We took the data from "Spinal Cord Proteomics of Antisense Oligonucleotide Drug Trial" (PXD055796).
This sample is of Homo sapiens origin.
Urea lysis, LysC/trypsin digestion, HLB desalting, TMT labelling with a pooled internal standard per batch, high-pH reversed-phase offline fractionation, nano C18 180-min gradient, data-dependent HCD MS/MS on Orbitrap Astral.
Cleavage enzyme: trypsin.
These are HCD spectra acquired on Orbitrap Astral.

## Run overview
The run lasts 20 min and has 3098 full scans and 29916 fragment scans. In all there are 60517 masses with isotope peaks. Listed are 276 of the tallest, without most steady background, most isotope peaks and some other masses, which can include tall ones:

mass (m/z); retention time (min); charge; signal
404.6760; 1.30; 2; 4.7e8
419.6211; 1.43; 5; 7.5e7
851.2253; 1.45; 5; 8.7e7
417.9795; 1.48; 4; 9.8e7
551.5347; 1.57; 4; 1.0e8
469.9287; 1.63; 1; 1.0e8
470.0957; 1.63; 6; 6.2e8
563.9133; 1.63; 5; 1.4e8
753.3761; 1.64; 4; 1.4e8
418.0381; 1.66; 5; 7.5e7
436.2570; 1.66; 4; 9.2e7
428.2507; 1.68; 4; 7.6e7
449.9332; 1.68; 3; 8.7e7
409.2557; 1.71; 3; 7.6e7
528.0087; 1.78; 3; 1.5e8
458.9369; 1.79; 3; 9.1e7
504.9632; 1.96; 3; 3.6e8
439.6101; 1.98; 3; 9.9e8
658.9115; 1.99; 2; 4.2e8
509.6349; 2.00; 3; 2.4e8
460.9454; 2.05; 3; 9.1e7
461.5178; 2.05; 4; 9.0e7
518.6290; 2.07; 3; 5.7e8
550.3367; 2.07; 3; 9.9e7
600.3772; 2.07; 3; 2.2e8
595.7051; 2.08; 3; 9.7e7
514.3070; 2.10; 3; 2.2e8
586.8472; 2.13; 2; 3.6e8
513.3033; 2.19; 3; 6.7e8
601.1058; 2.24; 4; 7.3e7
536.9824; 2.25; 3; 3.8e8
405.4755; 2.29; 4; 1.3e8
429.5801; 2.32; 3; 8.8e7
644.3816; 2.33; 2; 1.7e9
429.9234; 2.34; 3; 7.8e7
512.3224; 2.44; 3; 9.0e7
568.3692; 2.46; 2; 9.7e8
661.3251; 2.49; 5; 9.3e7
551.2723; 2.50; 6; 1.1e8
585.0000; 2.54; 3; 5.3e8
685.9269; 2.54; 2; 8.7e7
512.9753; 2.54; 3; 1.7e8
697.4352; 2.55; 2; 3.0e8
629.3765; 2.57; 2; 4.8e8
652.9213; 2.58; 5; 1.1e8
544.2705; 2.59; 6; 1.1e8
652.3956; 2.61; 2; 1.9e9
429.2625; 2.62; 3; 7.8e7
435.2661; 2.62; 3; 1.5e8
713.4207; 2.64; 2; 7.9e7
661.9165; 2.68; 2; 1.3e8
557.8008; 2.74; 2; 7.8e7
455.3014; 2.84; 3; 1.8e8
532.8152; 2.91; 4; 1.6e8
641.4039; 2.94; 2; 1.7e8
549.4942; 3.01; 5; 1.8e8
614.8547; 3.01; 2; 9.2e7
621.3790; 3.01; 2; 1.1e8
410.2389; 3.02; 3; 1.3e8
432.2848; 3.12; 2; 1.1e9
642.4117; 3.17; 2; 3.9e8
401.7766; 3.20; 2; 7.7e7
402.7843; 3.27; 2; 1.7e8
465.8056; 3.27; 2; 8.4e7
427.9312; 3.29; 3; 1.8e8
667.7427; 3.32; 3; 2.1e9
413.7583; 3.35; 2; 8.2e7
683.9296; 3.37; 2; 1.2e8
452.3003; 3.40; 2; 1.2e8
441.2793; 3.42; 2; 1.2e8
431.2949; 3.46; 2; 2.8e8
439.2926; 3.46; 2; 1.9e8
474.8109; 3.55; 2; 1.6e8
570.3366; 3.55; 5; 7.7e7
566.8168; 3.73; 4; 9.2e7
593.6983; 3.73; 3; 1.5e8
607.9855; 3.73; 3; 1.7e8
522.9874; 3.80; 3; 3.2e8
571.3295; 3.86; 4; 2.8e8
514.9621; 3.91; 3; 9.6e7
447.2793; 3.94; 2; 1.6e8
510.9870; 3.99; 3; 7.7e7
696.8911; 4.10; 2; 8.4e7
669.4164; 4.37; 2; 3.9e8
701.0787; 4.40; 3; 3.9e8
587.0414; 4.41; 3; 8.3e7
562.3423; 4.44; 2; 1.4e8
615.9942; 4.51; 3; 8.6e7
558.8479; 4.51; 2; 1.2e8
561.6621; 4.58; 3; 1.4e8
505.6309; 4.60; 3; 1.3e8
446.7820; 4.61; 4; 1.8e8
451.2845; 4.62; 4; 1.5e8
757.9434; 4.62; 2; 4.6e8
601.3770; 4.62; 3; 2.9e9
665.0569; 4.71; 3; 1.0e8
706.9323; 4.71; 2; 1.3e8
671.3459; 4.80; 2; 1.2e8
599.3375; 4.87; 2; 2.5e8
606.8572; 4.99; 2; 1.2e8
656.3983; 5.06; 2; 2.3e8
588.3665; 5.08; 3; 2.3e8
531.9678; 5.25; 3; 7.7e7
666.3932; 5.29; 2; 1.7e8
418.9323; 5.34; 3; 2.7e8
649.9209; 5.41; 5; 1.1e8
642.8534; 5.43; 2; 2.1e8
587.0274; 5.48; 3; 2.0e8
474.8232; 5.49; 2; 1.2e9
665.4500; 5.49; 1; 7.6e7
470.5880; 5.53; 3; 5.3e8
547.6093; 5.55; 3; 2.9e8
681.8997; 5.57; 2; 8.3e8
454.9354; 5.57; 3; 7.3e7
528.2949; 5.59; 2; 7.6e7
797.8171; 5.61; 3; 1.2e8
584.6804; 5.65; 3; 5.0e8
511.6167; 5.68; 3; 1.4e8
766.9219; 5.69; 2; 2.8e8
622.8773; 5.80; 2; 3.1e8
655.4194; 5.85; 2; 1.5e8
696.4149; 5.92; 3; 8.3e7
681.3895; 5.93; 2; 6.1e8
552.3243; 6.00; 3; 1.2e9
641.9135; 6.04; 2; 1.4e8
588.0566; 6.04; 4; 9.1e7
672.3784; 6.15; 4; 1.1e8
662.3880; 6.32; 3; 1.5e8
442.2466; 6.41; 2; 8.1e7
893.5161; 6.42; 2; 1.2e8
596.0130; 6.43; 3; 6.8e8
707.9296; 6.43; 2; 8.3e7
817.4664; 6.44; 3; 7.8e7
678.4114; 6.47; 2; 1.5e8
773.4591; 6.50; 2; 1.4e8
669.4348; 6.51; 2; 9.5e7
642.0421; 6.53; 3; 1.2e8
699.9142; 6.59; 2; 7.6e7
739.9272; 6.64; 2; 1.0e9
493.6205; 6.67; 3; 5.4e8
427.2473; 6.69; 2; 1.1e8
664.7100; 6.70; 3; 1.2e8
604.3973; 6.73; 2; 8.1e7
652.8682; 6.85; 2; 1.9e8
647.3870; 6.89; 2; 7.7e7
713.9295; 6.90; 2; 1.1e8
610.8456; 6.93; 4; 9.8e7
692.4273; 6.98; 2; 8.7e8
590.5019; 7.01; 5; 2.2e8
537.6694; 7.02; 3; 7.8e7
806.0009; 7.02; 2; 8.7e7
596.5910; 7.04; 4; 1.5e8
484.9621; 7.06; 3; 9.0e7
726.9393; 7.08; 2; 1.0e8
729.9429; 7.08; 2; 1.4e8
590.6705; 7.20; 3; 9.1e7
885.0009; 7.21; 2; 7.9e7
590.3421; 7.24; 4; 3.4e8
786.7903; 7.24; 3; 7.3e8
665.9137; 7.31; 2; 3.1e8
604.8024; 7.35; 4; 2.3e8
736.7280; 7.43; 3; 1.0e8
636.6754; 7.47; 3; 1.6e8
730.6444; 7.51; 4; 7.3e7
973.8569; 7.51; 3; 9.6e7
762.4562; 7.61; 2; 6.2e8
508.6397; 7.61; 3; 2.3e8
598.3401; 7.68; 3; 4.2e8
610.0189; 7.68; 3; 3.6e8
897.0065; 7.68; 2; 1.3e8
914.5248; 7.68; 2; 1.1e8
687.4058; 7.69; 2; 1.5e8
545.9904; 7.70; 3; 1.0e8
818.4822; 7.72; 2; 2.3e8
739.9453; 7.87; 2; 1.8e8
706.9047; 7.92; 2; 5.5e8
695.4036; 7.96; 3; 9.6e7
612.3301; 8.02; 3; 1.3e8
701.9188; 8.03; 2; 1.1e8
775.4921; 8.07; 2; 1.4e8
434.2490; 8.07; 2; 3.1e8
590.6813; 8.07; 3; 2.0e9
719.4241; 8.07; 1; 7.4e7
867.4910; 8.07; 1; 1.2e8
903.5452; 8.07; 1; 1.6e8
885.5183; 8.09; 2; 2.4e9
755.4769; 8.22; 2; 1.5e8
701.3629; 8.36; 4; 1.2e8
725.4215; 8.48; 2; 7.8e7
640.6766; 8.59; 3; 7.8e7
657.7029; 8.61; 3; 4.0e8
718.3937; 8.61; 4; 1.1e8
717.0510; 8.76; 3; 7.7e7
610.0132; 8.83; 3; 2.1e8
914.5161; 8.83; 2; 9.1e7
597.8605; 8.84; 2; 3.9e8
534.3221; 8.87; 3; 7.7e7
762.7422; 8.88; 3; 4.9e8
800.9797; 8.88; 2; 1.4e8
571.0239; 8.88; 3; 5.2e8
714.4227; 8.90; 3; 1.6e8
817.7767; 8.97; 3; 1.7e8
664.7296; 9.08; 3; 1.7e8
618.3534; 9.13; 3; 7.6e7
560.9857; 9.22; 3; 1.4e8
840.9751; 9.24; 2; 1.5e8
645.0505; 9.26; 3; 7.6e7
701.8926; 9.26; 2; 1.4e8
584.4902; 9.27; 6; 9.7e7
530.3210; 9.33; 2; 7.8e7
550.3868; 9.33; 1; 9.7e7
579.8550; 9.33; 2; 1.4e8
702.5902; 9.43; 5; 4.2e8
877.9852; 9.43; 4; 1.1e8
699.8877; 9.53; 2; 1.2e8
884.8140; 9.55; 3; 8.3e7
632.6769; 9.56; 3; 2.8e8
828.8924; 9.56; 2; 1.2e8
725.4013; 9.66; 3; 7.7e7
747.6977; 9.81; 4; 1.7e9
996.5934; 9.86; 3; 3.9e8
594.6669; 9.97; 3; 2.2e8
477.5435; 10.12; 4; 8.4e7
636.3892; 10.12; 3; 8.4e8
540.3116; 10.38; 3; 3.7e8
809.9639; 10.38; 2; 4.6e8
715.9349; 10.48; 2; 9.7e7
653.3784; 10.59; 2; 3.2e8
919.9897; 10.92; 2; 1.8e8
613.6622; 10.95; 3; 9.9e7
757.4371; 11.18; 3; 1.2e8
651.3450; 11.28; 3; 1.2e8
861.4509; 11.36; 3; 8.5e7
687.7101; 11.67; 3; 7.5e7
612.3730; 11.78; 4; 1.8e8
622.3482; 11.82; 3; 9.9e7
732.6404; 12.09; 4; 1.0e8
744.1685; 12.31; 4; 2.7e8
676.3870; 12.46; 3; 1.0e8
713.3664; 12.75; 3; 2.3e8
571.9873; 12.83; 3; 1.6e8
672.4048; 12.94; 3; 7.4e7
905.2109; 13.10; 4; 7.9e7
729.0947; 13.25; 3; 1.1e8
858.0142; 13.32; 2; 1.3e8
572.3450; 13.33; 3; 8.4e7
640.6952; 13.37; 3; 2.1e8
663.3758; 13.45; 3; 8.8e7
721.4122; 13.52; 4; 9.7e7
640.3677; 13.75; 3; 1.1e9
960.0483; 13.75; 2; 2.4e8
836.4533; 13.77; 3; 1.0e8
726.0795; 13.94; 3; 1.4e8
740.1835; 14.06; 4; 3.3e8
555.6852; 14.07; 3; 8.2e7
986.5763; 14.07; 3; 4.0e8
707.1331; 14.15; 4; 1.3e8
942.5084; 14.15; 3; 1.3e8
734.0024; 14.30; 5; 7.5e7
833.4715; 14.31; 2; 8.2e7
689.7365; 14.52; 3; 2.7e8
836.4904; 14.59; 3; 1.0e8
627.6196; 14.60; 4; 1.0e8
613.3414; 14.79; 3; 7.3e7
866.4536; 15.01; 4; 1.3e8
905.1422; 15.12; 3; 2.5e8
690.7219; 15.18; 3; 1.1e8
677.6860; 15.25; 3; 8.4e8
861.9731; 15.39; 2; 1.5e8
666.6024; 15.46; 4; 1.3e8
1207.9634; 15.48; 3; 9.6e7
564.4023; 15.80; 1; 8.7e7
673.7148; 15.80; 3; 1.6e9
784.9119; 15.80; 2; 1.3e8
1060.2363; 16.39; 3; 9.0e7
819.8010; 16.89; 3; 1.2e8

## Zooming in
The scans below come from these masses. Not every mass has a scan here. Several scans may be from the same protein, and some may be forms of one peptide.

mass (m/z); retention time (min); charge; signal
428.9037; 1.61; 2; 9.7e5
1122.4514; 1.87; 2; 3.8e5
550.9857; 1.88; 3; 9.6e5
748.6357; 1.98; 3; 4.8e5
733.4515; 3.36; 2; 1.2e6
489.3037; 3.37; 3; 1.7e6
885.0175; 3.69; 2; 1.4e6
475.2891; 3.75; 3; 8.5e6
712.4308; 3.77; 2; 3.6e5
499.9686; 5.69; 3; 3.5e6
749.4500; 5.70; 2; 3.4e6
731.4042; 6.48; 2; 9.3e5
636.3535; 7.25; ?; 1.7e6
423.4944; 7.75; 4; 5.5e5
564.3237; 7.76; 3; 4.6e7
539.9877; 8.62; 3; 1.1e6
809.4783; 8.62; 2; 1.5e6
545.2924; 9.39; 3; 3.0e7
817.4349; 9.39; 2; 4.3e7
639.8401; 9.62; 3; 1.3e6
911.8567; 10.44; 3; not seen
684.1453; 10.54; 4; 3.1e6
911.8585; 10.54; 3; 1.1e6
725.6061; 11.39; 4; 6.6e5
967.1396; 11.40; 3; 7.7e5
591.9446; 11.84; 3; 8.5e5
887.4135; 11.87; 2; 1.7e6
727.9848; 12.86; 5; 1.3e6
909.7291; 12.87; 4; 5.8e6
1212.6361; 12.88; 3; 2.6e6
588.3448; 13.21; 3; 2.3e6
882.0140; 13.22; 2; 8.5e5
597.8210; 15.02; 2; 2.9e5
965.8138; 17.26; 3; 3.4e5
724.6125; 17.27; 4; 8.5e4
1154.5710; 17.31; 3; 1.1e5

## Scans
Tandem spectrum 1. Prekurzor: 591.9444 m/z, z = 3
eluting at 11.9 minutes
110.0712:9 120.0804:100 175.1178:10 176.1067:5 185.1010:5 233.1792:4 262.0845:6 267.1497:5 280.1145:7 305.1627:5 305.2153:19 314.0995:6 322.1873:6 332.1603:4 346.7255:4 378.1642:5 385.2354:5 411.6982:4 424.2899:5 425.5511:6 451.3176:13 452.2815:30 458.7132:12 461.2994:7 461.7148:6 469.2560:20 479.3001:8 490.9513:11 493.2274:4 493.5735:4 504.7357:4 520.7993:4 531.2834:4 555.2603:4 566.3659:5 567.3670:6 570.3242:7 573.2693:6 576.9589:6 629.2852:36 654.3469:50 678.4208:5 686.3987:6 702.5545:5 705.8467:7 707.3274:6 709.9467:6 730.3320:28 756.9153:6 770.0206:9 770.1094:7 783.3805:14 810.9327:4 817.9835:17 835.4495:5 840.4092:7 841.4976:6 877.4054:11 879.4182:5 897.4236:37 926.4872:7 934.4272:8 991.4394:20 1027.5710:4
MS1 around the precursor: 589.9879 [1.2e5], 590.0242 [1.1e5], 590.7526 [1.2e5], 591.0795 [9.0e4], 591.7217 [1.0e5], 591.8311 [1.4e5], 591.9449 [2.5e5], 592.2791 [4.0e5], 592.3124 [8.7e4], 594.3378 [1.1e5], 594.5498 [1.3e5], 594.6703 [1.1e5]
Peptide matches: {"(tmtpro)-FSDEGGFTC(cam)FFR": "99%"}
Source protein: Myelin-oligodendrocyte glycoprotein (MOG, Q16653)
Explained peaks: y1 (175.12), y2 (322.19), y3 (469.26), y4 (629.29), y5 (730.33), y6 (877.41), y7 (934.43), y8 (991.44), b1 (452.28), b3 (654.35), b4 (783.38), b5 (840.41), b6 (897.42), y2-NH3 (305.16), y7-H2O++ (458.71), b6-H2O (879.42), a1 (424.29), TC(cam) internal (262.08), F immonium (120.08), cleaved tag (305.22)

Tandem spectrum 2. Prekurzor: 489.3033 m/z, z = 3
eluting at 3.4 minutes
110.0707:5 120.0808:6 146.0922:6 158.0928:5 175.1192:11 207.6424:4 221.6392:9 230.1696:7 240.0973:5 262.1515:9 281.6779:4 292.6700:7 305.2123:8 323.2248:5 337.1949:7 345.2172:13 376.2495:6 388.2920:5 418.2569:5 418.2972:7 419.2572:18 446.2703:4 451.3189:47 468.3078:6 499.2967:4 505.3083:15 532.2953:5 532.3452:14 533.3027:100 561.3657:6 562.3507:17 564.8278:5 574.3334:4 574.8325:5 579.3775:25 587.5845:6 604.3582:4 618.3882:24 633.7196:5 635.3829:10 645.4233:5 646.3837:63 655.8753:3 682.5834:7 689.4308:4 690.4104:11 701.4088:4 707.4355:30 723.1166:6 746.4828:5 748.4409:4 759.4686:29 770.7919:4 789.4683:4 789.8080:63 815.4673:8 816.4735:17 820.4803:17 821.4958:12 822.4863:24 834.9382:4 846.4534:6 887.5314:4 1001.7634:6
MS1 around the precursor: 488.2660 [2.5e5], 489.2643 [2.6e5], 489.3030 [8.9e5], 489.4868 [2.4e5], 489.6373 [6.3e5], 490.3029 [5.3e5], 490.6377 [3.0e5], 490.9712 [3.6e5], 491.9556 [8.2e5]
Peptide matches: {"(tmtpro)-NNLIQQK(tmtpro)": "98%"}
Source protein: Muscleblind-like protein 1 (MBNL1, Q9NR56) (or a close relative)
Explained peaks: y1 (451.32), y2 (579.38), y3 (707.44), b1 (419.26), b2 (533.30), b3 (646.38), b4 (759.47), b5 (887.53), y2-H2O (561.37), y2-NH3 (562.35), y2-NH3++ (281.68), y3-H2O (689.43), y3-NH3 (690.41), a2 (505.31), a3 (618.39), cleaved tag (305.21)

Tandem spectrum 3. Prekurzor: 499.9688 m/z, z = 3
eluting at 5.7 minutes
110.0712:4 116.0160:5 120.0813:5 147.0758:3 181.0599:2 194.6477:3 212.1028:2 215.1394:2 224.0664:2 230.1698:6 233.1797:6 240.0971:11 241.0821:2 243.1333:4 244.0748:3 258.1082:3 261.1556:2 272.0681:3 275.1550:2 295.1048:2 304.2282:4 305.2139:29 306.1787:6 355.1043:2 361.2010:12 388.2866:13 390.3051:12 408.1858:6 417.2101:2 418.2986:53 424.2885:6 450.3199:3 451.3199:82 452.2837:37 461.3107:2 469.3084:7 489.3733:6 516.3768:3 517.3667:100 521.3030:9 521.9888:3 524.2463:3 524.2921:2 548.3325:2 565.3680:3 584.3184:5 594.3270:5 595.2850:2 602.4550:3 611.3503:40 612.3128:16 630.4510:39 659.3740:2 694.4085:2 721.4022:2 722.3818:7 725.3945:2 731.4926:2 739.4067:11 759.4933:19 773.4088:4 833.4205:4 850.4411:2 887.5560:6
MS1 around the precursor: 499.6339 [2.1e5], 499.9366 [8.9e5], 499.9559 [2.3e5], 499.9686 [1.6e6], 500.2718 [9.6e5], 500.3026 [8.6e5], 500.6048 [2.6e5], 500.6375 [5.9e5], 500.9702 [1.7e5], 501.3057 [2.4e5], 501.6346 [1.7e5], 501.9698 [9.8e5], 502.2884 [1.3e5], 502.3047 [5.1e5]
Peptide matches: {"(tmtpro)-LVIEQC(cam)K(tmtpro)": "99%"}
Source protein: T-complex protein 1 subunit epsilon (CCT5, P48643)
Explained peaks: y1 (451.32), y2 (611.35), y2++ (306.18), y3 (739.41), b1 (418.30), b2 (517.37), b3 (630.45), b4 (759.49), b5 (887.56), y2-NH3 (594.33), y3-H2O (721.40), y3-NH3 (722.38), y4-H2O (850.44), a1 (390.31), a2 (489.37), a3 (602.46), IE-CO internal (215.14), EQ-H2O internal (240.10), IE internal (243.13), EQ internal (258.11), cleaved tag (305.21)

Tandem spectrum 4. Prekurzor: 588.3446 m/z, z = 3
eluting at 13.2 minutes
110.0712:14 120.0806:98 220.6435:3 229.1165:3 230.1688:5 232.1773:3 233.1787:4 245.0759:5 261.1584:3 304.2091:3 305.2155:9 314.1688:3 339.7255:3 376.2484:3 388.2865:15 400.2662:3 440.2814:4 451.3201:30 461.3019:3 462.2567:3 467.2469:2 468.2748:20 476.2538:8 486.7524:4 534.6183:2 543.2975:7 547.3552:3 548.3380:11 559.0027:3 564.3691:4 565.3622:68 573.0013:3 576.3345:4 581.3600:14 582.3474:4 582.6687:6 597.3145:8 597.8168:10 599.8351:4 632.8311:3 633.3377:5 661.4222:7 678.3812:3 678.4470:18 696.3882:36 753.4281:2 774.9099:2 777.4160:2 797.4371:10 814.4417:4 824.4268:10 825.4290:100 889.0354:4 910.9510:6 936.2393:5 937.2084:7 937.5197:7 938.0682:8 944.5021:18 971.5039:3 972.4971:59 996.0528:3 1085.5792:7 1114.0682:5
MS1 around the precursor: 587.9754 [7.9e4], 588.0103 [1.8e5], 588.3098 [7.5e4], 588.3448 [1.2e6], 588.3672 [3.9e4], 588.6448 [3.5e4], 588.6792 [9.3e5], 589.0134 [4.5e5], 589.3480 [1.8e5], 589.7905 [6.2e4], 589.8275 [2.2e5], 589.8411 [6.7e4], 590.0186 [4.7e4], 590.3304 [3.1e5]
Peptide matches: {"(tmtpro)-YLDEFLLNK(tmtpro)": "99%"}
Source protein: Unconventional myosin-IXb (MYO9B, Q13459)
Explained peaks: y1 (451.32), y2 (565.36), y3 (678.45), y3++ (339.73), b1 (468.27), b2 (581.36), b3 (696.39), b4 (825.43), b5 (972.50), b6 (1085.58), y2-NH3 (548.34), y3-NH3 (661.42), b3-H2O (678.38), a1 (440.28), a4 (797.44), a5 (944.50), precursor-H2O+++ (582.35), precursor-NH3+++ (582.67), LD internal (229.12), DE internal (245.08), FL internal (261.16), F immonium (120.08), cleaved tag (305.22)

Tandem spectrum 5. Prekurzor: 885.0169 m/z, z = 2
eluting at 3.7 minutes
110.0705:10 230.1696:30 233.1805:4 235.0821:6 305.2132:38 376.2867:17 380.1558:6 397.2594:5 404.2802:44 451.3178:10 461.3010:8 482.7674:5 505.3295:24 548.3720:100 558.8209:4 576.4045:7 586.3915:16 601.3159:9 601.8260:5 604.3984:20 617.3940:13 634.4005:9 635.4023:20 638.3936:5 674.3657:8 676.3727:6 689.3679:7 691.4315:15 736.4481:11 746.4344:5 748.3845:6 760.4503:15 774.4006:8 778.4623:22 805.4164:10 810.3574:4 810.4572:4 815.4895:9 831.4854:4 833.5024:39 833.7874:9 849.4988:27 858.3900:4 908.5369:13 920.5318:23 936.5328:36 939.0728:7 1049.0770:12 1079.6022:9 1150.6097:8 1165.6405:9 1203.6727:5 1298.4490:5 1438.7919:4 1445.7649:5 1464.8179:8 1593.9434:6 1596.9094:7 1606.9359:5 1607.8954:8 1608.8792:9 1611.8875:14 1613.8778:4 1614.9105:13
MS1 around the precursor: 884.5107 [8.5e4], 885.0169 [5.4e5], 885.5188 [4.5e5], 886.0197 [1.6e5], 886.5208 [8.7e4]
Peptide matches: {"(tmtpro)-VTVSSASPTSPK(tmtpro)": "99%"}
Source protein: Immunoglobulin alpha-2 heavy chain (P0DOX2)
Explained peaks: y1 (451.32), y2 (548.37), y3 (635.40), y4 (736.45), y5 (833.50), y6 (920.53), y9 (1165.64), b1 (404.28), b2 (505.33), b3 (604.40), b4 (691.43), b5 (778.46), b6 (849.50), b7 (936.53), y3-H2O (617.39), y5-H2O (815.49), y11-H2O++ (674.37), b3-H2O (586.39), b5-H2O (760.45), b6-H2O (831.49), a1 (376.29), a3 (576.40), a7 (908.54), cleaved tag (305.21)

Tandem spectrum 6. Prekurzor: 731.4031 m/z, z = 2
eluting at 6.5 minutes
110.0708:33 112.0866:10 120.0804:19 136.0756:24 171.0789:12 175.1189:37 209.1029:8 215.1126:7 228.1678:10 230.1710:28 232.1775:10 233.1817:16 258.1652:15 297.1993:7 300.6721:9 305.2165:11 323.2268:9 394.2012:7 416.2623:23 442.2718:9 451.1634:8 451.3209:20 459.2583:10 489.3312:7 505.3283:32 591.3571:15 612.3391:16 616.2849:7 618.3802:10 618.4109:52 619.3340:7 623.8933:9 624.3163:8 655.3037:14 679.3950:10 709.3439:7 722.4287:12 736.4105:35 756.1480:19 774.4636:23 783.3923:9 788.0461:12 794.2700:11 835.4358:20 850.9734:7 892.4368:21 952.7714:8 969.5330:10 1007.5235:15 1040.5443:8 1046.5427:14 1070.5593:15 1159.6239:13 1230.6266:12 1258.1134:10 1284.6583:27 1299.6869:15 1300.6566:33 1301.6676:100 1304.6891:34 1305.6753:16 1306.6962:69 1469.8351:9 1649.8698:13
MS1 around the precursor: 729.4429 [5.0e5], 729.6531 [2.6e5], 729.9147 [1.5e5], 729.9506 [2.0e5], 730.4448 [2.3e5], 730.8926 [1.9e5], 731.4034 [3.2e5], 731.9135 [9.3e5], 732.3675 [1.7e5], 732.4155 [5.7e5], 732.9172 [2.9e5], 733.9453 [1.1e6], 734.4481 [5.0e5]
Peptide matches: {"(tmtpro)-STVSGYFLAGR": "99%"}
Source protein: Sodium/myo-inositol cotransporter (SLC5A3, P53794)
Explained peaks: y1 (175.12), y4 (416.26), y9 (969.53), y10 (1070.56), b4 (679.40), b5 (736.41), b7 (1046.54), b8 (1159.62), y2-NH3 (215.11), R-NH3 immonium (112.09), F immonium (120.08), Y immonium (136.08), cleaved tag (305.22)

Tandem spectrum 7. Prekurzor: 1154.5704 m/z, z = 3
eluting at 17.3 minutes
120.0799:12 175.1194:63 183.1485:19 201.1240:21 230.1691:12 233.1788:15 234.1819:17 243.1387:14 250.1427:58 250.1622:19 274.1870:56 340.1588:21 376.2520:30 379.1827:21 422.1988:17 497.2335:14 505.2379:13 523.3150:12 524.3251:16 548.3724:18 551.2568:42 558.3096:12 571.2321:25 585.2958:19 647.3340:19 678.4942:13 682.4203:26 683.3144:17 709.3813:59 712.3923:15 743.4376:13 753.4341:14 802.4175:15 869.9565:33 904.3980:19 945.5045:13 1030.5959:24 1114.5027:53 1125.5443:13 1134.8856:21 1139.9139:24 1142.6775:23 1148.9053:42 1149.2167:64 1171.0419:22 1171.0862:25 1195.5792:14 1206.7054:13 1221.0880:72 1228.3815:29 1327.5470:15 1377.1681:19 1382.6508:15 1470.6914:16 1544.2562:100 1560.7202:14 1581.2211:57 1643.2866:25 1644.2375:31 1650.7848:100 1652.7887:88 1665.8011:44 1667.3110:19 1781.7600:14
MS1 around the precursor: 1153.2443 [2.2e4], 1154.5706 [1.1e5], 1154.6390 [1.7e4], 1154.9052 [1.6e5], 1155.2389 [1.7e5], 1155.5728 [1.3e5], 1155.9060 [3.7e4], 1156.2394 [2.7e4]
Peptide matches: {"(tmtpro)-AFADALEVIPMALSENSGMNPIQTMTEVR, carrying a sodium ion in place of a proton (+21.982 Da) at an undetermined site": "40%", "something else": "60%"}
Source protein: T-complex protein 1 subunit epsilon (CCT5, P48643), if the peptide is right
Explained peaks: y1 (175.12), y2 (274.19), y20++ (1114.50), y21++ (1171.04), y25++ (1377.17), b1 (376.25), b2 (523.32), b4 (709.38), y14-NH3 (1560.72), precursor-NH3+++ (1148.91), F immonium (120.08)

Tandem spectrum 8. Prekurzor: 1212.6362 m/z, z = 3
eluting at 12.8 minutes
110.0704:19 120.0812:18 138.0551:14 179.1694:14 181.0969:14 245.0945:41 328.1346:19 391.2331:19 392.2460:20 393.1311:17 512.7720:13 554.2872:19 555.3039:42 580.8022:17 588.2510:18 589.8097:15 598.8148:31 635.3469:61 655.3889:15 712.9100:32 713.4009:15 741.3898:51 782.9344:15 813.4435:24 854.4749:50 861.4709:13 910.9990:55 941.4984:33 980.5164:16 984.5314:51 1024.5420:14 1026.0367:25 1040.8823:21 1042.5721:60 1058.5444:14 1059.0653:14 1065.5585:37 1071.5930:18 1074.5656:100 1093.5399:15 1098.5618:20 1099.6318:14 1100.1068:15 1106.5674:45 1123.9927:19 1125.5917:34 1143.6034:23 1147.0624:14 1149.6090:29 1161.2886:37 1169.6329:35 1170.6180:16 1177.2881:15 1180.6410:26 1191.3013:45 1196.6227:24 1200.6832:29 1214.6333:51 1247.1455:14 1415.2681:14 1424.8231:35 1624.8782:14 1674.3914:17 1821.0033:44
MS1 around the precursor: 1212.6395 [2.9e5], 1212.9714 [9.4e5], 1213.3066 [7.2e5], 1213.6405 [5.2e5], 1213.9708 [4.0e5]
Peptide matches: {"(tmtpro)-SYWLSTTAPLPM(ox)M(ox)PVAEDEIK(tmtpro)PYISR": "98%"}
Source protein: Collagen alpha-2(IV) chain (COL4A2, P08572)
Explained peaks: y5 (635.35), y8++ (655.39), y9 (1424.82), y9++ (712.91), y11 (1624.88), y13 (1821.00), y13++ (911.00), y14++ (984.53), y16++ (1106.57), y19++ (1247.15), b1 (392.25), b2 (555.30), b3 (741.39), b4 (854.47), b5 (941.50), b6 (1042.57), b7 (1143.60), b8 (1214.63), y16-CH4SO++ (1074.57), b6-H2O (1024.54), b7-H2O (1125.59), b8-H2O (1196.62), a3 (713.40), precursor-CH4SO+++ (1191.30), PM(ox) internal (245.09), PM(ox)M(ox)PV internal (588.25)

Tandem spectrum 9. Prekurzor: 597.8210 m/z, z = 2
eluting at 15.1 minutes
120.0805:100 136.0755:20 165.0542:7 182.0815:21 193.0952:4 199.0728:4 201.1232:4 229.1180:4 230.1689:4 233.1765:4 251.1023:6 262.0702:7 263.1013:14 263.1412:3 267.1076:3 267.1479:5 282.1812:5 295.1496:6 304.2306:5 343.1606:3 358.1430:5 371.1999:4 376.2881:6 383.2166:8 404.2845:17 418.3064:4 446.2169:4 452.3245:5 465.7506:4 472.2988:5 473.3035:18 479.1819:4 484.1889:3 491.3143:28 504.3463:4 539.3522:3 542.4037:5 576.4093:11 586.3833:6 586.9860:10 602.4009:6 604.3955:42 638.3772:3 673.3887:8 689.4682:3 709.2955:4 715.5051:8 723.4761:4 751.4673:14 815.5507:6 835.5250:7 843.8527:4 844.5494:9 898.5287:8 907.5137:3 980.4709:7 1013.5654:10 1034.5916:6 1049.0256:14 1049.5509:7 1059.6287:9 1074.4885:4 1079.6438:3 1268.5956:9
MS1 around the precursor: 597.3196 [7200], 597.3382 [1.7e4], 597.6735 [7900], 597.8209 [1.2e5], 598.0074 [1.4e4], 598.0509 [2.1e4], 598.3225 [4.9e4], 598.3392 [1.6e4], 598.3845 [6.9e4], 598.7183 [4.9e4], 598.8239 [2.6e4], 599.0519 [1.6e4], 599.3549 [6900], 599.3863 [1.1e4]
Peptide matches: {"(tmtpro)-VSIFFDY": "98%"}
Source protein: V-type proton ATPase subunit H (ATP6V1H, Q9UI12)
Explained peaks: y1 (182.08), b1 (404.28), b2 (491.31), b3 (604.40), b4 (751.47), b5 (898.53), b6 (1013.57), b2-H2O (473.30), b3-H2O (586.38), a1 (376.29), a3 (576.41), a4 (723.48), SI internal (201.12), FD internal (263.10), F immonium (120.08), Y immonium (136.08)

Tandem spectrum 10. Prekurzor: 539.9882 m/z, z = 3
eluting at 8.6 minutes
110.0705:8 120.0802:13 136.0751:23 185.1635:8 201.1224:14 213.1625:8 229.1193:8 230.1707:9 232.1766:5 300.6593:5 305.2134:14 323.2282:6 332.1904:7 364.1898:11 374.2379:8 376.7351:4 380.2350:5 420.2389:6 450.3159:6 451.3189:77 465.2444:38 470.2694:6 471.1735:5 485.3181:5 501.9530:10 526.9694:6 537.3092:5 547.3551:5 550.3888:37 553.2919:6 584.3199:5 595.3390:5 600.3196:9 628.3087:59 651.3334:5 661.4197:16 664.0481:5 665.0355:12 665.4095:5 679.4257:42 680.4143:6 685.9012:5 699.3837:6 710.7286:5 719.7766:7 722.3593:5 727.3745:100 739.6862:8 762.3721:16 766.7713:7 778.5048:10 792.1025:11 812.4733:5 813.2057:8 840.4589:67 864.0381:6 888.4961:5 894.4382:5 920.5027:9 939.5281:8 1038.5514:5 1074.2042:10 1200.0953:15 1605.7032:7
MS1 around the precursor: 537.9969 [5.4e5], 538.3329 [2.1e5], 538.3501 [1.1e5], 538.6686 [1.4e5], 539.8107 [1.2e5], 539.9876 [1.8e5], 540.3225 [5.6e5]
Peptide matches: {"(tmtpro)-C(cam)YVLVEVK(tmtpro)": "99%"}
Source protein: Unconventional myosin-IXb (MYO9B, Q13459)
Explained peaks: y1 (451.32), y2 (550.39), y3 (679.43), y4 (778.50), b1 (465.24), b2 (628.31), b3 (727.37), b4 (840.46), b5 (939.53), y3-H2O (661.42), a2 (600.32), a3 (699.38), VE-CO internal (201.12), VE internal (229.12), Y immonium (136.08), cleaved tag (305.21)

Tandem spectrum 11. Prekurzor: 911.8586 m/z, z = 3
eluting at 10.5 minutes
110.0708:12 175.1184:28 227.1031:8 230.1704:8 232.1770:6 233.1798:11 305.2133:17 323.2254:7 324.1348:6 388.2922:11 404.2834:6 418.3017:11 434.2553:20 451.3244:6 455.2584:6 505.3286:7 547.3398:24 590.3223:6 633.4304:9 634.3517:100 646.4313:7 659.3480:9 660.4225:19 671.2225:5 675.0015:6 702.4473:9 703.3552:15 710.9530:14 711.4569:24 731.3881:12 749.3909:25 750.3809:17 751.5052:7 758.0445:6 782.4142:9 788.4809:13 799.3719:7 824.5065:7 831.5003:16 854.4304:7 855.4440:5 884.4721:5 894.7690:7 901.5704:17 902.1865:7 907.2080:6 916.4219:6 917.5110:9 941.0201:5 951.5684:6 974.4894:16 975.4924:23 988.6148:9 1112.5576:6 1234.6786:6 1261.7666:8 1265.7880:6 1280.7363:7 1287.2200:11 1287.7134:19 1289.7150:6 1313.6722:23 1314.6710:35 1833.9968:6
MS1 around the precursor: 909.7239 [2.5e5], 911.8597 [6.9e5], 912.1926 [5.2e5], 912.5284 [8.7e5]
Peptide matches: {"(tmtpro)-ELLQLSK(tmtpro)PELPQDGTSTLR": "99%"}
Source protein: Proenkephalin-A (PENK, P01210)
Explained peaks: y1 (175.12), y6 (634.35), y9 (974.49), y12 (1313.67), b1 (434.26), b2 (547.34), b3 (660.42), b4 (788.48), b5 (901.57), b7++ (710.95), b7-NH3++ (702.45), cleaved tag (305.21), y12 isotope (1314.67)

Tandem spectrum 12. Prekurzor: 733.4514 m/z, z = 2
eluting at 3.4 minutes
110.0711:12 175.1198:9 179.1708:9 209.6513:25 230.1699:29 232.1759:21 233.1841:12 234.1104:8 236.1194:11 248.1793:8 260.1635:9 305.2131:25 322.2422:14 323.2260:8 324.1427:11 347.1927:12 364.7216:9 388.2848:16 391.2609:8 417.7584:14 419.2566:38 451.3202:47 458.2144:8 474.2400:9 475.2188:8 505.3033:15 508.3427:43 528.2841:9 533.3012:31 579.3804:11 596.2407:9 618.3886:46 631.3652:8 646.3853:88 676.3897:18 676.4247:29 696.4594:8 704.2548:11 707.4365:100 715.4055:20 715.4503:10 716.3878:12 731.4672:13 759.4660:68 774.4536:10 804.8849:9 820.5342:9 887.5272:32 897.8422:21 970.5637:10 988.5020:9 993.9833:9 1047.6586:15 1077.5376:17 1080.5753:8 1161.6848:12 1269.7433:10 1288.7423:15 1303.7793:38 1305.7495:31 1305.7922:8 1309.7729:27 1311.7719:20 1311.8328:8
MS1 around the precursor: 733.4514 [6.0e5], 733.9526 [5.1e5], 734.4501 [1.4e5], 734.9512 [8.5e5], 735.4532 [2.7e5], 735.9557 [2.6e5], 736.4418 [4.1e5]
Same neutral mass as scan 2, at another charge and at about the same time. Recurring here: scan 2's b1, b2, b3, b4, b5, y1, y2 and y3.
Peptide matches: {"(tmtpro)-NNLIQQK(tmtpro)": "99%"}
Source protein: Muscleblind-like protein 1 (MBNL1, Q9NR56) (or a close relative)
Explained peaks: y1 (451.32), y2 (579.38), y3 (707.44), y6 (1047.66), b1 (419.26), b2 (533.30), b3 (646.39), b4 (759.47), b5 (887.53), a1 (391.26), a2 (505.30), a3 (618.39), cleaved tag (305.21)

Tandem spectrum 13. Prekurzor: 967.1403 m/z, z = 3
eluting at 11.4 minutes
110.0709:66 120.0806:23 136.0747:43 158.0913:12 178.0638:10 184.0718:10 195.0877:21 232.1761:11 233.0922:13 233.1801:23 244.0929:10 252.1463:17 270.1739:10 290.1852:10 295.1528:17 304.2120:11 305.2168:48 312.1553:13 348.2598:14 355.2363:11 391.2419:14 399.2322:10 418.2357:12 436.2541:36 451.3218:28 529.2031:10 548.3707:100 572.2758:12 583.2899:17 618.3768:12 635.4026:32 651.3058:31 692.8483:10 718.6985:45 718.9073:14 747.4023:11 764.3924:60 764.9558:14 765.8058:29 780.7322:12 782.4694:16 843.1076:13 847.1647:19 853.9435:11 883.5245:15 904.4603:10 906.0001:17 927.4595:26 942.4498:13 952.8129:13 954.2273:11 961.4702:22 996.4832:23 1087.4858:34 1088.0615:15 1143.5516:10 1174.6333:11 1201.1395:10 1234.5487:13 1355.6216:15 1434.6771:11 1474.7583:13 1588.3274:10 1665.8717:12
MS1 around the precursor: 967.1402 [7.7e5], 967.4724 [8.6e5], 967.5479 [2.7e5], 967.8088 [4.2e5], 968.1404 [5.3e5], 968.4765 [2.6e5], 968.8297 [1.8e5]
Peptide matches: {"(tmtpro)-GEC(cam)LYC(cam)FVTLC(cam)DGHTFSPK(tmtpro)": "99%"}
Source protein: Acetyl-coenzyme A synthetase, cytoplasmic (ACSS2, Q9NR19)
Explained peaks: y1 (451.32), y2 (548.37), y3 (635.40), y4 (782.47), y5 (883.52), y12 (1665.87), b3 (651.31), b4 (764.39), b5 (927.46), b6 (1087.49), b7 (1234.55), b9 (1434.68), y3-NH3 (618.38), y8-H2O (1174.63), precursor-NH3+++ (961.47), GH internal (195.09), H immonium (110.07), F immonium (120.08), Y immonium (136.07), cleaved tag (305.22)

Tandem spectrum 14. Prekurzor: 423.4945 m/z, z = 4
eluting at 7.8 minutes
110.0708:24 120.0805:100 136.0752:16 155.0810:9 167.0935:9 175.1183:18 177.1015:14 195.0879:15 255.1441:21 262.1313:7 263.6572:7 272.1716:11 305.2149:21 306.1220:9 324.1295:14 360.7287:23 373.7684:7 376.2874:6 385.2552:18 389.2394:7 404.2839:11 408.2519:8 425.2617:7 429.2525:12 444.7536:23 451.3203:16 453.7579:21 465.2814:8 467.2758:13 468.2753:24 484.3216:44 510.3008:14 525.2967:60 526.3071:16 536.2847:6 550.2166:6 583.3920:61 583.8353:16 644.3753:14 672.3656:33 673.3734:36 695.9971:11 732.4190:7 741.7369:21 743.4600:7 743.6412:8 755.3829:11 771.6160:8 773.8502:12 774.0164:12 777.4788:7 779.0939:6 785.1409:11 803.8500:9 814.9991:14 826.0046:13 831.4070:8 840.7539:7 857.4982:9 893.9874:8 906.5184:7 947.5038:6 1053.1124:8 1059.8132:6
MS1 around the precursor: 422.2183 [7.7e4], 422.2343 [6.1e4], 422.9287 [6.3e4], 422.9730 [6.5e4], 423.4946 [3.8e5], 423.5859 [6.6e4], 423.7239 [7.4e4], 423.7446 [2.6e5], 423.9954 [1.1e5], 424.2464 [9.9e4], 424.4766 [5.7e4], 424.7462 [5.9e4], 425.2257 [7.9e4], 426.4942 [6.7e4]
Peptide matches: {"(tmtpro)-YGFIEGHVVIPR": "99%"}
Source protein: CD44 antigen (CD44, P16070)
Explained peaks: y1 (175.12), y2 (272.17), y3 (385.26), y4 (484.32), y5 (583.39), y6++ (360.73), y7 (777.48), y7++ (389.24), y8 (906.52), y8++ (453.76), y9++ (510.30), y10++ (583.84), b1 (468.28), b2 (525.30), b3 (672.37), y2-NH3 (255.14), y8-H2O++ (444.75), a3 (644.38), GH-CO internal (167.09), GH internal (195.09), EGH internal (324.13), H immonium (110.07), F immonium (120.08), Y immonium (136.08), cleaved tag (305.21)

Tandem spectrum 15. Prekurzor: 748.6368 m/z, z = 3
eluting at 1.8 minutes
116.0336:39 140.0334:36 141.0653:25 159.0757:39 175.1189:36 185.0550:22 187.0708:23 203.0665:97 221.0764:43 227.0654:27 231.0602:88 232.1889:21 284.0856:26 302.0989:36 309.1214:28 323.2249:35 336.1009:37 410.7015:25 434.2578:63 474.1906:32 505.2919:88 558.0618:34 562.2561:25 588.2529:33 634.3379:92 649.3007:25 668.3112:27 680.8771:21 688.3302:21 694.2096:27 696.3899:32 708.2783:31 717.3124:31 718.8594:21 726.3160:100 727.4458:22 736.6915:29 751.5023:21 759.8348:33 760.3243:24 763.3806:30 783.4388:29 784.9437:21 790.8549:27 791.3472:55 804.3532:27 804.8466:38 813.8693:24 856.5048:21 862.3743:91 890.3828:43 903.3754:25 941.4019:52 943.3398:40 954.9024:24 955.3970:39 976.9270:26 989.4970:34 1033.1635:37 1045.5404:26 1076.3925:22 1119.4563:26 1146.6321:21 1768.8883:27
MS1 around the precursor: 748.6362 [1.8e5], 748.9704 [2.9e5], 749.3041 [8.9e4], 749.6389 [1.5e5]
Peptide matches: {"(tmtpro)-EAEEGEDDRDSANGEDDS": "99%"}
Source protein: Heterogeneous nuclear ribonucleoproteins C1/C2 (HNRNPC, P07910)
Explained peaks: y2 (221.08), y3 (336.10), b1 (434.26), b2 (505.29), b3 (634.34), b4 (763.38), b9++ (668.31), b12++ (804.85), b14++ (890.38), b15++ (954.90), y2-H2O (203.07), b10-NH3++ (717.31), b11-H2O++ (760.32), GED-H2O internal (284.09), GED internal (302.10), DRDS internal (474.19), b15++ isotope (955.40)

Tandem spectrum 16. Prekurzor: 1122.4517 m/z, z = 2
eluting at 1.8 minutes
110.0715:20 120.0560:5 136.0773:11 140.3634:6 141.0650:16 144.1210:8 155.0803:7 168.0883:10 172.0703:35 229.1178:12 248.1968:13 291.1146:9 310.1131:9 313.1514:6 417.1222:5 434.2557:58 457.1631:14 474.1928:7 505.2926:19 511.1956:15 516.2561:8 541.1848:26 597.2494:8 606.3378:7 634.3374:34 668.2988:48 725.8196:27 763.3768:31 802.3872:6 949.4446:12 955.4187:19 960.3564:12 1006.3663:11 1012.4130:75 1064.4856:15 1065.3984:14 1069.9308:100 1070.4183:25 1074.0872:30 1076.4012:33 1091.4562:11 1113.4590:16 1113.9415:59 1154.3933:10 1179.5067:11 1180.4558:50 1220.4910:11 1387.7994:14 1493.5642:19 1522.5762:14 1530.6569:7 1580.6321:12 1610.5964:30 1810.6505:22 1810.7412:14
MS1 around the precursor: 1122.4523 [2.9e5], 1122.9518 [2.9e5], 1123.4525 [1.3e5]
Same neutral mass as scan 15, at another charge and at about the same time. Recurring here: scan 15's b1, b2, b3, b4 and b9++.
Peptide matches: {"(tmtpro)-EAEEGEDDRDSANGEDDS": "99%"}
Source protein: Heterogeneous nuclear ribonucleoproteins C1/C2 (HNRNPC, P07910)
Explained peaks: y10 (1065.40), y11 (1180.46), y15 (1610.60), y17 (1810.65), b1 (434.26), b2 (505.29), b3 (634.34), b4 (763.38), b6 (949.44), b7 (1064.49), b8 (1179.51), b9++ (668.30), b10++ (725.82), b16++ (1012.41), b17++ (1069.93), b5-H2O (802.39), a3 (606.34), precursor-H2O++ (1113.46), precursor-NH3++ (1113.94), NG internal (172.07), GEDD internal (417.12), DRDS internal (474.19)

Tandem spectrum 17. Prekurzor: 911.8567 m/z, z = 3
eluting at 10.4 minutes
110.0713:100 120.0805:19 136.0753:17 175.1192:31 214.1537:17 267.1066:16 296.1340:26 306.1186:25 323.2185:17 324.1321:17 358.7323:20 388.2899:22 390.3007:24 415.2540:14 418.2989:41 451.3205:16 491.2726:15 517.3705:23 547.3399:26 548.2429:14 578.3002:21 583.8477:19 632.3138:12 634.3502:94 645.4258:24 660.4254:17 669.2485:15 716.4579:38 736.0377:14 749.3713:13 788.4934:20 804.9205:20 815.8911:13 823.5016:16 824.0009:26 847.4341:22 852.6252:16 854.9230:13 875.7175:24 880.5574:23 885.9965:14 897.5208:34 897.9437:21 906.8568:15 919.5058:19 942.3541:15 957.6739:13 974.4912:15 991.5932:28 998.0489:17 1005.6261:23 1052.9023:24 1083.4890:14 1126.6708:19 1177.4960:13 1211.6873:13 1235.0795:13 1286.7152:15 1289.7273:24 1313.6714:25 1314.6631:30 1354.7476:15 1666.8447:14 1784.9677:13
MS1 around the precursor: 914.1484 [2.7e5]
Same precursor as scan 11 and at about the same time. Shared peaks include scan 11's b2, b3, b4, y1, y6, y9 and y12.
Peptide matches: {"(tmtpro)-ELLQLSK(tmtpro)PELPQDGTSTLR": "95%"}
Source protein: Proenkephalin-A (PENK, P01210)
Explained peaks: y1 (175.12), y6 (634.35), y7 (749.37), y9 (974.49), y12 (1313.67), b2 (547.34), b3 (660.43), b4 (788.49), b9++ (824.00), b10++ (880.56)

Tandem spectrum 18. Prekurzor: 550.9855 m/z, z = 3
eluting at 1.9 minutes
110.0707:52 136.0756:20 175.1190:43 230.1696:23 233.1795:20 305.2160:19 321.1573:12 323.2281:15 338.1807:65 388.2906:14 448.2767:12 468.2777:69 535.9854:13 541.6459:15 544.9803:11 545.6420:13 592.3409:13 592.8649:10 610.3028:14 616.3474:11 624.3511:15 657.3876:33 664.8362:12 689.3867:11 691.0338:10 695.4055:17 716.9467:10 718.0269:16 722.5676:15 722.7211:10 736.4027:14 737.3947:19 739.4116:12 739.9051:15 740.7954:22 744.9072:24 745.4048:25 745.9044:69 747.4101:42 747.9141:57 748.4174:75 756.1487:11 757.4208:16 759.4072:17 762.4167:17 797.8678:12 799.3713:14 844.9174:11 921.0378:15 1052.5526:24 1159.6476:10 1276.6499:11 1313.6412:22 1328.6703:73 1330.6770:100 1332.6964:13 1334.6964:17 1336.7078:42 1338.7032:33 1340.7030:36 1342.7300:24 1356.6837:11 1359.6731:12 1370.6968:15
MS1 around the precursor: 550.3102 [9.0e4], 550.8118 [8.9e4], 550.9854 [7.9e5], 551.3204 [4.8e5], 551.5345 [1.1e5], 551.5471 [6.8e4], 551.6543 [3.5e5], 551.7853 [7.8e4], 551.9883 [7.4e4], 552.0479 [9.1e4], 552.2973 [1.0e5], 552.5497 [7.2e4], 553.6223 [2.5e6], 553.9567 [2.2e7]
Peptide matches: {"(tmtpro)-YVQK(tmtpro)GEYR": "95%"}
Source protein: CD44 antigen (CD44, P16070)
Explained peaks: y1 (175.12), y2 (338.18), y7++ (592.34), b1 (468.28), b3 (695.41), b5++ (592.86), b6++ (657.39), y2-NH3 (321.16), precursor-H2O+++ (544.98), Y immonium (136.08), cleaved tag (305.22)

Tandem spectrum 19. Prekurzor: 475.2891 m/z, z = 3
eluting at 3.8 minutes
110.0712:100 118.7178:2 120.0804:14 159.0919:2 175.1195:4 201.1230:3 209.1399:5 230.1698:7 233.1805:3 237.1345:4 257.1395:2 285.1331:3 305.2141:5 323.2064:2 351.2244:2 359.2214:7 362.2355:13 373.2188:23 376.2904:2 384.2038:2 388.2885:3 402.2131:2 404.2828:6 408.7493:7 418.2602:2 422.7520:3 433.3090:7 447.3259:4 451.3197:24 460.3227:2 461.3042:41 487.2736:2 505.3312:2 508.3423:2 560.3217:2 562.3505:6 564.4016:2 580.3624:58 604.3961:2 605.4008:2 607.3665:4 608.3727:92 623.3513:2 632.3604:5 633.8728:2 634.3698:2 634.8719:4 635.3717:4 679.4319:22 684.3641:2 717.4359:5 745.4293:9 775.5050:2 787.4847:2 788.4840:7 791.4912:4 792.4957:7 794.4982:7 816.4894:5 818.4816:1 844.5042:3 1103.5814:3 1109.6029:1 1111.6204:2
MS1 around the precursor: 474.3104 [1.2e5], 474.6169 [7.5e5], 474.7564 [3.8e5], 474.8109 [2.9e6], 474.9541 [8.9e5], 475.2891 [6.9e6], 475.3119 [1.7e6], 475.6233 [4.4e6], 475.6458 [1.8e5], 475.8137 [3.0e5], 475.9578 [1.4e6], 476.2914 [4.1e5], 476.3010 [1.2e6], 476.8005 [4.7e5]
Peptide matches: {"(tmtpro)-GVFHVEK(tmtpro)": "99%"}
Source protein: CD44 antigen (CD44, P16070)
Explained peaks: y1 (451.32), y2 (580.36), y3 (679.43), y4 (816.49), y4++ (408.75), b1 (362.24), b2 (461.30), b3 (608.37), b4 (745.43), b4++ (373.22), b5 (844.50), b5++ (422.75), b6++ (487.27), y2-H2O (562.35), a2 (433.31), a4 (717.44), HV-CO internal (209.14), HV internal (237.13), FH-CO internal (257.14), FH internal (285.13), VFH internal (384.20), H immonium (110.07), F immonium (120.08), cleaved tag (305.21)

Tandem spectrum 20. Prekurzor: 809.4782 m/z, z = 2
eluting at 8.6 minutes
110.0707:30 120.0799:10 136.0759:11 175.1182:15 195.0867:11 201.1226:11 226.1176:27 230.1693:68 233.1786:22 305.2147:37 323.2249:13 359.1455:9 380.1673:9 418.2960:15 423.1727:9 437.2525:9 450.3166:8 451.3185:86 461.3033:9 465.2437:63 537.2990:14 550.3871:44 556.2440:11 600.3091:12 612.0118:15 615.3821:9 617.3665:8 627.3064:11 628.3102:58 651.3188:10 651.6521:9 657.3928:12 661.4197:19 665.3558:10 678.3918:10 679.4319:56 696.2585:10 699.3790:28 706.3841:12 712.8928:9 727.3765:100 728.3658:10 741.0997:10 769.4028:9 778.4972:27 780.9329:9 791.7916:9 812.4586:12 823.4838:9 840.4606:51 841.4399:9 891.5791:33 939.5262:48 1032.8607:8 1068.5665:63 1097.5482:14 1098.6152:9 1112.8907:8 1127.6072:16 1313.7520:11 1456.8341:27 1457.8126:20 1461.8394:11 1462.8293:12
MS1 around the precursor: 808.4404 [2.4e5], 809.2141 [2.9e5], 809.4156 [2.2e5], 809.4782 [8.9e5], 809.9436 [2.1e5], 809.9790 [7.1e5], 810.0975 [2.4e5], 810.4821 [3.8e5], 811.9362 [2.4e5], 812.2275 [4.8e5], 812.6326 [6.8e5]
The same neutral mass as scan 10, in a different charge state and at about the same time. Recurring here: scan 10's b2, b3, b4, b5, y1, y2, y3 and y4.
Peptide matches: {"(tmtpro)-C(cam)YVLVEVK(tmtpro)": "99%"}
Source protein: Unconventional myosin-IXb (MYO9B, Q13459)
Explained peaks: y1 (451.32), y2 (550.39), y3 (679.43), y4 (778.50), y5 (891.58), b1 (465.24), b2 (628.31), b3 (727.38), b4 (840.46), b5 (939.53), b6 (1068.57), y3-H2O (661.42), a1 (437.25), a2 (600.31), a3 (699.38), a4 (812.46), Y immonium (136.08), cleaved tag (305.21)

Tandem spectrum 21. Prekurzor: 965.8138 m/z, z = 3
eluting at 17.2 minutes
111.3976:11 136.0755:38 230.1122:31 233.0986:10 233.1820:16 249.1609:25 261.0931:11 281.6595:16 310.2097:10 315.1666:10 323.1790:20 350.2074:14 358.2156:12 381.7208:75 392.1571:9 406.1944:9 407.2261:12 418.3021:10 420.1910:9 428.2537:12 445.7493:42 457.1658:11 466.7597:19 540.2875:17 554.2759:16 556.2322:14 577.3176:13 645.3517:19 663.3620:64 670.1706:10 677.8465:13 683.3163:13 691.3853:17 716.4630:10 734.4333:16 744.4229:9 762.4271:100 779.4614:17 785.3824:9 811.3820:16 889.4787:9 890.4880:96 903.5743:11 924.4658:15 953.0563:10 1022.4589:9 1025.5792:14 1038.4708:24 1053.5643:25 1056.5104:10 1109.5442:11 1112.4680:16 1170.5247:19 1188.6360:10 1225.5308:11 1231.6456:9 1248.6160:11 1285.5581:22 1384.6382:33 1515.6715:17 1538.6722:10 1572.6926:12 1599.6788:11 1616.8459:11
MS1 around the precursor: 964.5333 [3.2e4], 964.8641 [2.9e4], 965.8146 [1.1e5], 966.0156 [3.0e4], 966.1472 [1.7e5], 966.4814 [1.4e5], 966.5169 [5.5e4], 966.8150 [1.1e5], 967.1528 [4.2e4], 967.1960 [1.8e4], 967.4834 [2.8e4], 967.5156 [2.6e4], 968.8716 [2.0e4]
Peptide matches: {"(tmtpro)-EQTVQYILTMVDDMLQENHQR": "99%"}
Source protein: V-type proton ATPase subunit H (ATP6V1H, Q9UI12)
Explained peaks: y4 (554.28), y5 (683.32), y6 (811.38), y6++ (406.19), y7 (924.47), y9 (1170.52), y10 (1285.56), y11 (1384.64), y12 (1515.67), b3 (663.36), b4 (762.43), b5 (890.49), b6 (1053.56), y8-NH3 (1038.47), y13-NH3 (1599.68), b3-H2O (645.35), b4-H2O (744.42), a4 (734.43), QT internal (230.11), Y immonium (136.08)

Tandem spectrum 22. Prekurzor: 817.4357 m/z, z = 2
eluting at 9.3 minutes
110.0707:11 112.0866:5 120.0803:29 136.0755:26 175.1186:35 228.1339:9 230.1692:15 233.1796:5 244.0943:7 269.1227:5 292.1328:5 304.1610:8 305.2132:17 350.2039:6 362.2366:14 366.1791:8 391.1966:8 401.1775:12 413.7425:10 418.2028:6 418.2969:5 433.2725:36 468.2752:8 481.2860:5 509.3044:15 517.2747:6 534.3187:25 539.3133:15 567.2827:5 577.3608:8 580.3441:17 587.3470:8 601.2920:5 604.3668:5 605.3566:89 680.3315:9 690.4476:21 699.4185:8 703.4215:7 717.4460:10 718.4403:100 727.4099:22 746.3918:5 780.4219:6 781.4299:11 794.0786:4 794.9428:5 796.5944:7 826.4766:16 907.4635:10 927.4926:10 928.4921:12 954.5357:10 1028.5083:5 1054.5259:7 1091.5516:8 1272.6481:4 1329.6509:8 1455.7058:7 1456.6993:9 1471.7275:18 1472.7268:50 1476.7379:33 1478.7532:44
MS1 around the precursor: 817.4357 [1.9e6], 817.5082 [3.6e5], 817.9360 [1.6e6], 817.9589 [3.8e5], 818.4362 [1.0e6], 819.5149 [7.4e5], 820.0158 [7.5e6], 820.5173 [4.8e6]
Peptide matches: {"(tmtpro)-GFAFVQYVNER": "99%"}
Source protein: Heterogeneous nuclear ribonucleoproteins C1/C2 (HNRNPC, P07910)
Explained peaks: y1 (175.12), y2 (304.16), y3 (418.20), y4 (517.27), y5 (680.33), y7 (907.46), y8 (1054.53), y10 (1272.65), b1 (362.24), b2 (509.30), b3 (580.34), b4 (727.41), b5 (826.48), b6 (954.54), y3-NH3 (401.18), a4 (699.42), FAF internal (366.18), VQY internal (391.20), R-NH3 immonium (112.09), F immonium (120.08), Y immonium (136.08), cleaved tag (305.21)

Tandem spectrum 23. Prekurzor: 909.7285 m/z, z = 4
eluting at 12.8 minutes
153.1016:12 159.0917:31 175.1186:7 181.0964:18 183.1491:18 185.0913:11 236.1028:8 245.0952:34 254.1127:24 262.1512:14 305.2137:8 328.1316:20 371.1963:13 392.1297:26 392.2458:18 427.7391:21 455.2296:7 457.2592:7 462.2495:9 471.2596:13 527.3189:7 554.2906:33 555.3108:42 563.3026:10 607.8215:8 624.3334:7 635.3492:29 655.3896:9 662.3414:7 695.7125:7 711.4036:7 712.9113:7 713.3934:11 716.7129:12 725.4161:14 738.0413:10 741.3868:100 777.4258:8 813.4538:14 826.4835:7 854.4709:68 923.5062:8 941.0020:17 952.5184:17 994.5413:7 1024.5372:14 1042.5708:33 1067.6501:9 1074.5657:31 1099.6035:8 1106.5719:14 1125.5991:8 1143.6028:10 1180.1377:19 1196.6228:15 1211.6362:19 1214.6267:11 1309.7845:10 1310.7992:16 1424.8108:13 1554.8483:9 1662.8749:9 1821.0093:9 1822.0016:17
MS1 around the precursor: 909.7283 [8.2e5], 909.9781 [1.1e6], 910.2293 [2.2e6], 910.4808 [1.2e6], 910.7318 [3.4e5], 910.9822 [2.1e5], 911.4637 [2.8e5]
The same neutral mass as scan 8, in a different charge state and at about the same time. Recurring here: that scan's b7, b8, y5, y8++, y9, y9++, y13 and y16++.
Peptide matches: {"(tmtpro)-SYWLSTTAPLPM(ox)M(ox)PVAEDEIK(tmtpro)PYISR": "99%"}
Source protein: Collagen alpha-2(IV) chain (COL4A2, P08572)
Explained peaks: y1 (175.12), y2 (262.15), y5 (635.35), y6 (1067.65), y8 (1309.78), y8++ (655.39), y9 (1424.81), y9++ (712.91), y10++ (777.43), y13 (1821.01), y16++ (1106.57), y16+++ (738.04), y18++ (1211.64), b1 (392.25), b2 (555.31), b3 (741.39), b4 (854.47), b7 (1143.60), b8 (1214.63), y16-CH4SO++ (1074.57), b5-H2O (923.51), b6-H2O (1024.54), b7-H2O (1125.60), b8-H2O (1196.62), a2 (527.32), a3 (713.39), PM(ox) internal (245.10), PM(ox)M(ox) internal (392.13), PLPM(ox) internal (455.23), W immonium (159.09), cleaved tag (305.21), y8 isotope (1310.80), y13 isotope (1822.00)

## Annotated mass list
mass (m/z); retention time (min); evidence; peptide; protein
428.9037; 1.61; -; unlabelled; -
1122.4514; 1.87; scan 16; (tmtpro)-EAEEGEDDRDSANGEDDS; HNRNPC
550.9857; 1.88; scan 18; (tmtpro)-YVQK(tmtpro)GEYR; CD44
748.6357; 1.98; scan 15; (tmtpro)-EAEEGEDDRDSANGEDDS; HNRNPC
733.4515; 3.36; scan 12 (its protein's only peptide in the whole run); (tmtpro)-NNLIQQK(tmtpro); MBNL1 (or a close relative) (rests on one peptide)
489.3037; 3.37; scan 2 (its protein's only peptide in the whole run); (tmtpro)-NNLIQQK(tmtpro); MBNL1 (or a close relative) (rests on one peptide)
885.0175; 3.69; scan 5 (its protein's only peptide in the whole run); (tmtpro)-VTVSSASPTSPK(tmtpro); Immunoglobulin alpha-2 heavy chain (P0DOX2) (rests on one peptide)
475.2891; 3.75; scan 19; (tmtpro)-GVFHVEK(tmtpro); CD44
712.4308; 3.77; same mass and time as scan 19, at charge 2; (tmtpro)-GVFHVEK(tmtpro); CD44
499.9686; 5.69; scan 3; (tmtpro)-LVIEQC(cam)K(tmtpro); CCT5
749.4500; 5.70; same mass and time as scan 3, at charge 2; (tmtpro)-LVIEQC(cam)K(tmtpro); CCT5
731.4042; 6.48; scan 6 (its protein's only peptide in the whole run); (tmtpro)-STVSGYFLAGR; SLC5A3 (rests on one peptide)
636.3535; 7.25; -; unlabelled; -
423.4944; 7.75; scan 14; (tmtpro)-YGFIEGHVVIPR; CD44
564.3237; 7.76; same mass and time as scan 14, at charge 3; (tmtpro)-YGFIEGHVVIPR; CD44
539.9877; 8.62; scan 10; (tmtpro)-C(cam)YVLVEVK(tmtpro); MYO9B
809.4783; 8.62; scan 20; (tmtpro)-C(cam)YVLVEVK(tmtpro); MYO9B
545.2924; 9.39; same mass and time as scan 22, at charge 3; (tmtpro)-GFAFVQYVNER; HNRNPC
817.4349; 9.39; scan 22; (tmtpro)-GFAFVQYVNER; HNRNPC
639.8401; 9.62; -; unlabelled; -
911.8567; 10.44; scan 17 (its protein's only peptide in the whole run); (tmtpro)-ELLQLSK(tmtpro)PELPQDGTSTLR; PENK (rests on one peptide)
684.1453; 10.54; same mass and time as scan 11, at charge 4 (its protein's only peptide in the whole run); (tmtpro)-ELLQLSK(tmtpro)PELPQDGTSTLR; PENK (rests on one peptide)
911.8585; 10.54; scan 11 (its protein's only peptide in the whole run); (tmtpro)-ELLQLSK(tmtpro)PELPQDGTSTLR; PENK (rests on one peptide)
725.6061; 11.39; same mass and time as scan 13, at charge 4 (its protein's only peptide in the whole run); (tmtpro)-GEC(cam)LYC(cam)FVTLC(cam)DGHTFSPK(tmtpro); ACSS2 (rests on one peptide)
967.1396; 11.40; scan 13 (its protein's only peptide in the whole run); (tmtpro)-GEC(cam)LYC(cam)FVTLC(cam)DGHTFSPK(tmtpro); ACSS2 (rests on one peptide)
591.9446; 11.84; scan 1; (tmtpro)-FSDEGGFTC(cam)FFR; MOG
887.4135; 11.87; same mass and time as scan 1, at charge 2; (tmtpro)-FSDEGGFTC(cam)FFR; MOG
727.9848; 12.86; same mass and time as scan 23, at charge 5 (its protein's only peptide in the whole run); (tmtpro)-SYWLSTTAPLPM(ox)M(ox)PVAEDEIK(tmtpro)PYISR; COL4A2 (rests on one peptide)
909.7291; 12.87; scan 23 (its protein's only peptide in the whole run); (tmtpro)-SYWLSTTAPLPM(ox)M(ox)PVAEDEIK(tmtpro)PYISR; COL4A2 (rests on one peptide)
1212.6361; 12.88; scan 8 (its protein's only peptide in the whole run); (tmtpro)-SYWLSTTAPLPM(ox)M(ox)PVAEDEIK(tmtpro)PYISR; COL4A2 (rests on one peptide)
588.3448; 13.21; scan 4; (tmtpro)-YLDEFLLNK(tmtpro); MYO9B
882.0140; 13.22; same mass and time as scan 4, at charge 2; (tmtpro)-YLDEFLLNK(tmtpro); MYO9B
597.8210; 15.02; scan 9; (tmtpro)-VSIFFDY; ATP6V1H
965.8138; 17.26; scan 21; (tmtpro)-EQTVQYILTMVDDMLQENHQR; ATP6V1H
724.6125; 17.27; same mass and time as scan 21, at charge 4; (tmtpro)-EQTVQYILTMVDDMLQENHQR; ATP6V1H
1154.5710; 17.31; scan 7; (tmtpro)-AFADALEVIPMALSENSGMNPIQTMTEVR and a sodium ion in place of a proton (+21.982 Da), position not fixed by the fragments (only a guess); CCT5, if the peptide is right

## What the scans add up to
- Scans 4, 10 and 20: 2 peptides of Unconventional myosin-IXb (MYO9B, Q13459). These scans cover residues 62-69 and 1513-1521 of its 2157 residues.
- Scans 9 and 21: 2 peptides of V-type proton ATPase subunit H (ATP6V1H, Q9UI12). These scans cover residues 87-114 of its 483 residues.
- Scans 14, 18 and 19: 3 peptides of CD44 antigen (CD44, P16070). These scans cover residues 32-38, 79-90 and 155-162 of its 742 residues.
- Scans 15, 16 and 22: 2 peptides of Heterogeneous nuclear ribonucleoproteins C1/C2 (HNRNPC, P07910). These scans cover residues 51-61 and 289-306 of its 306 residues.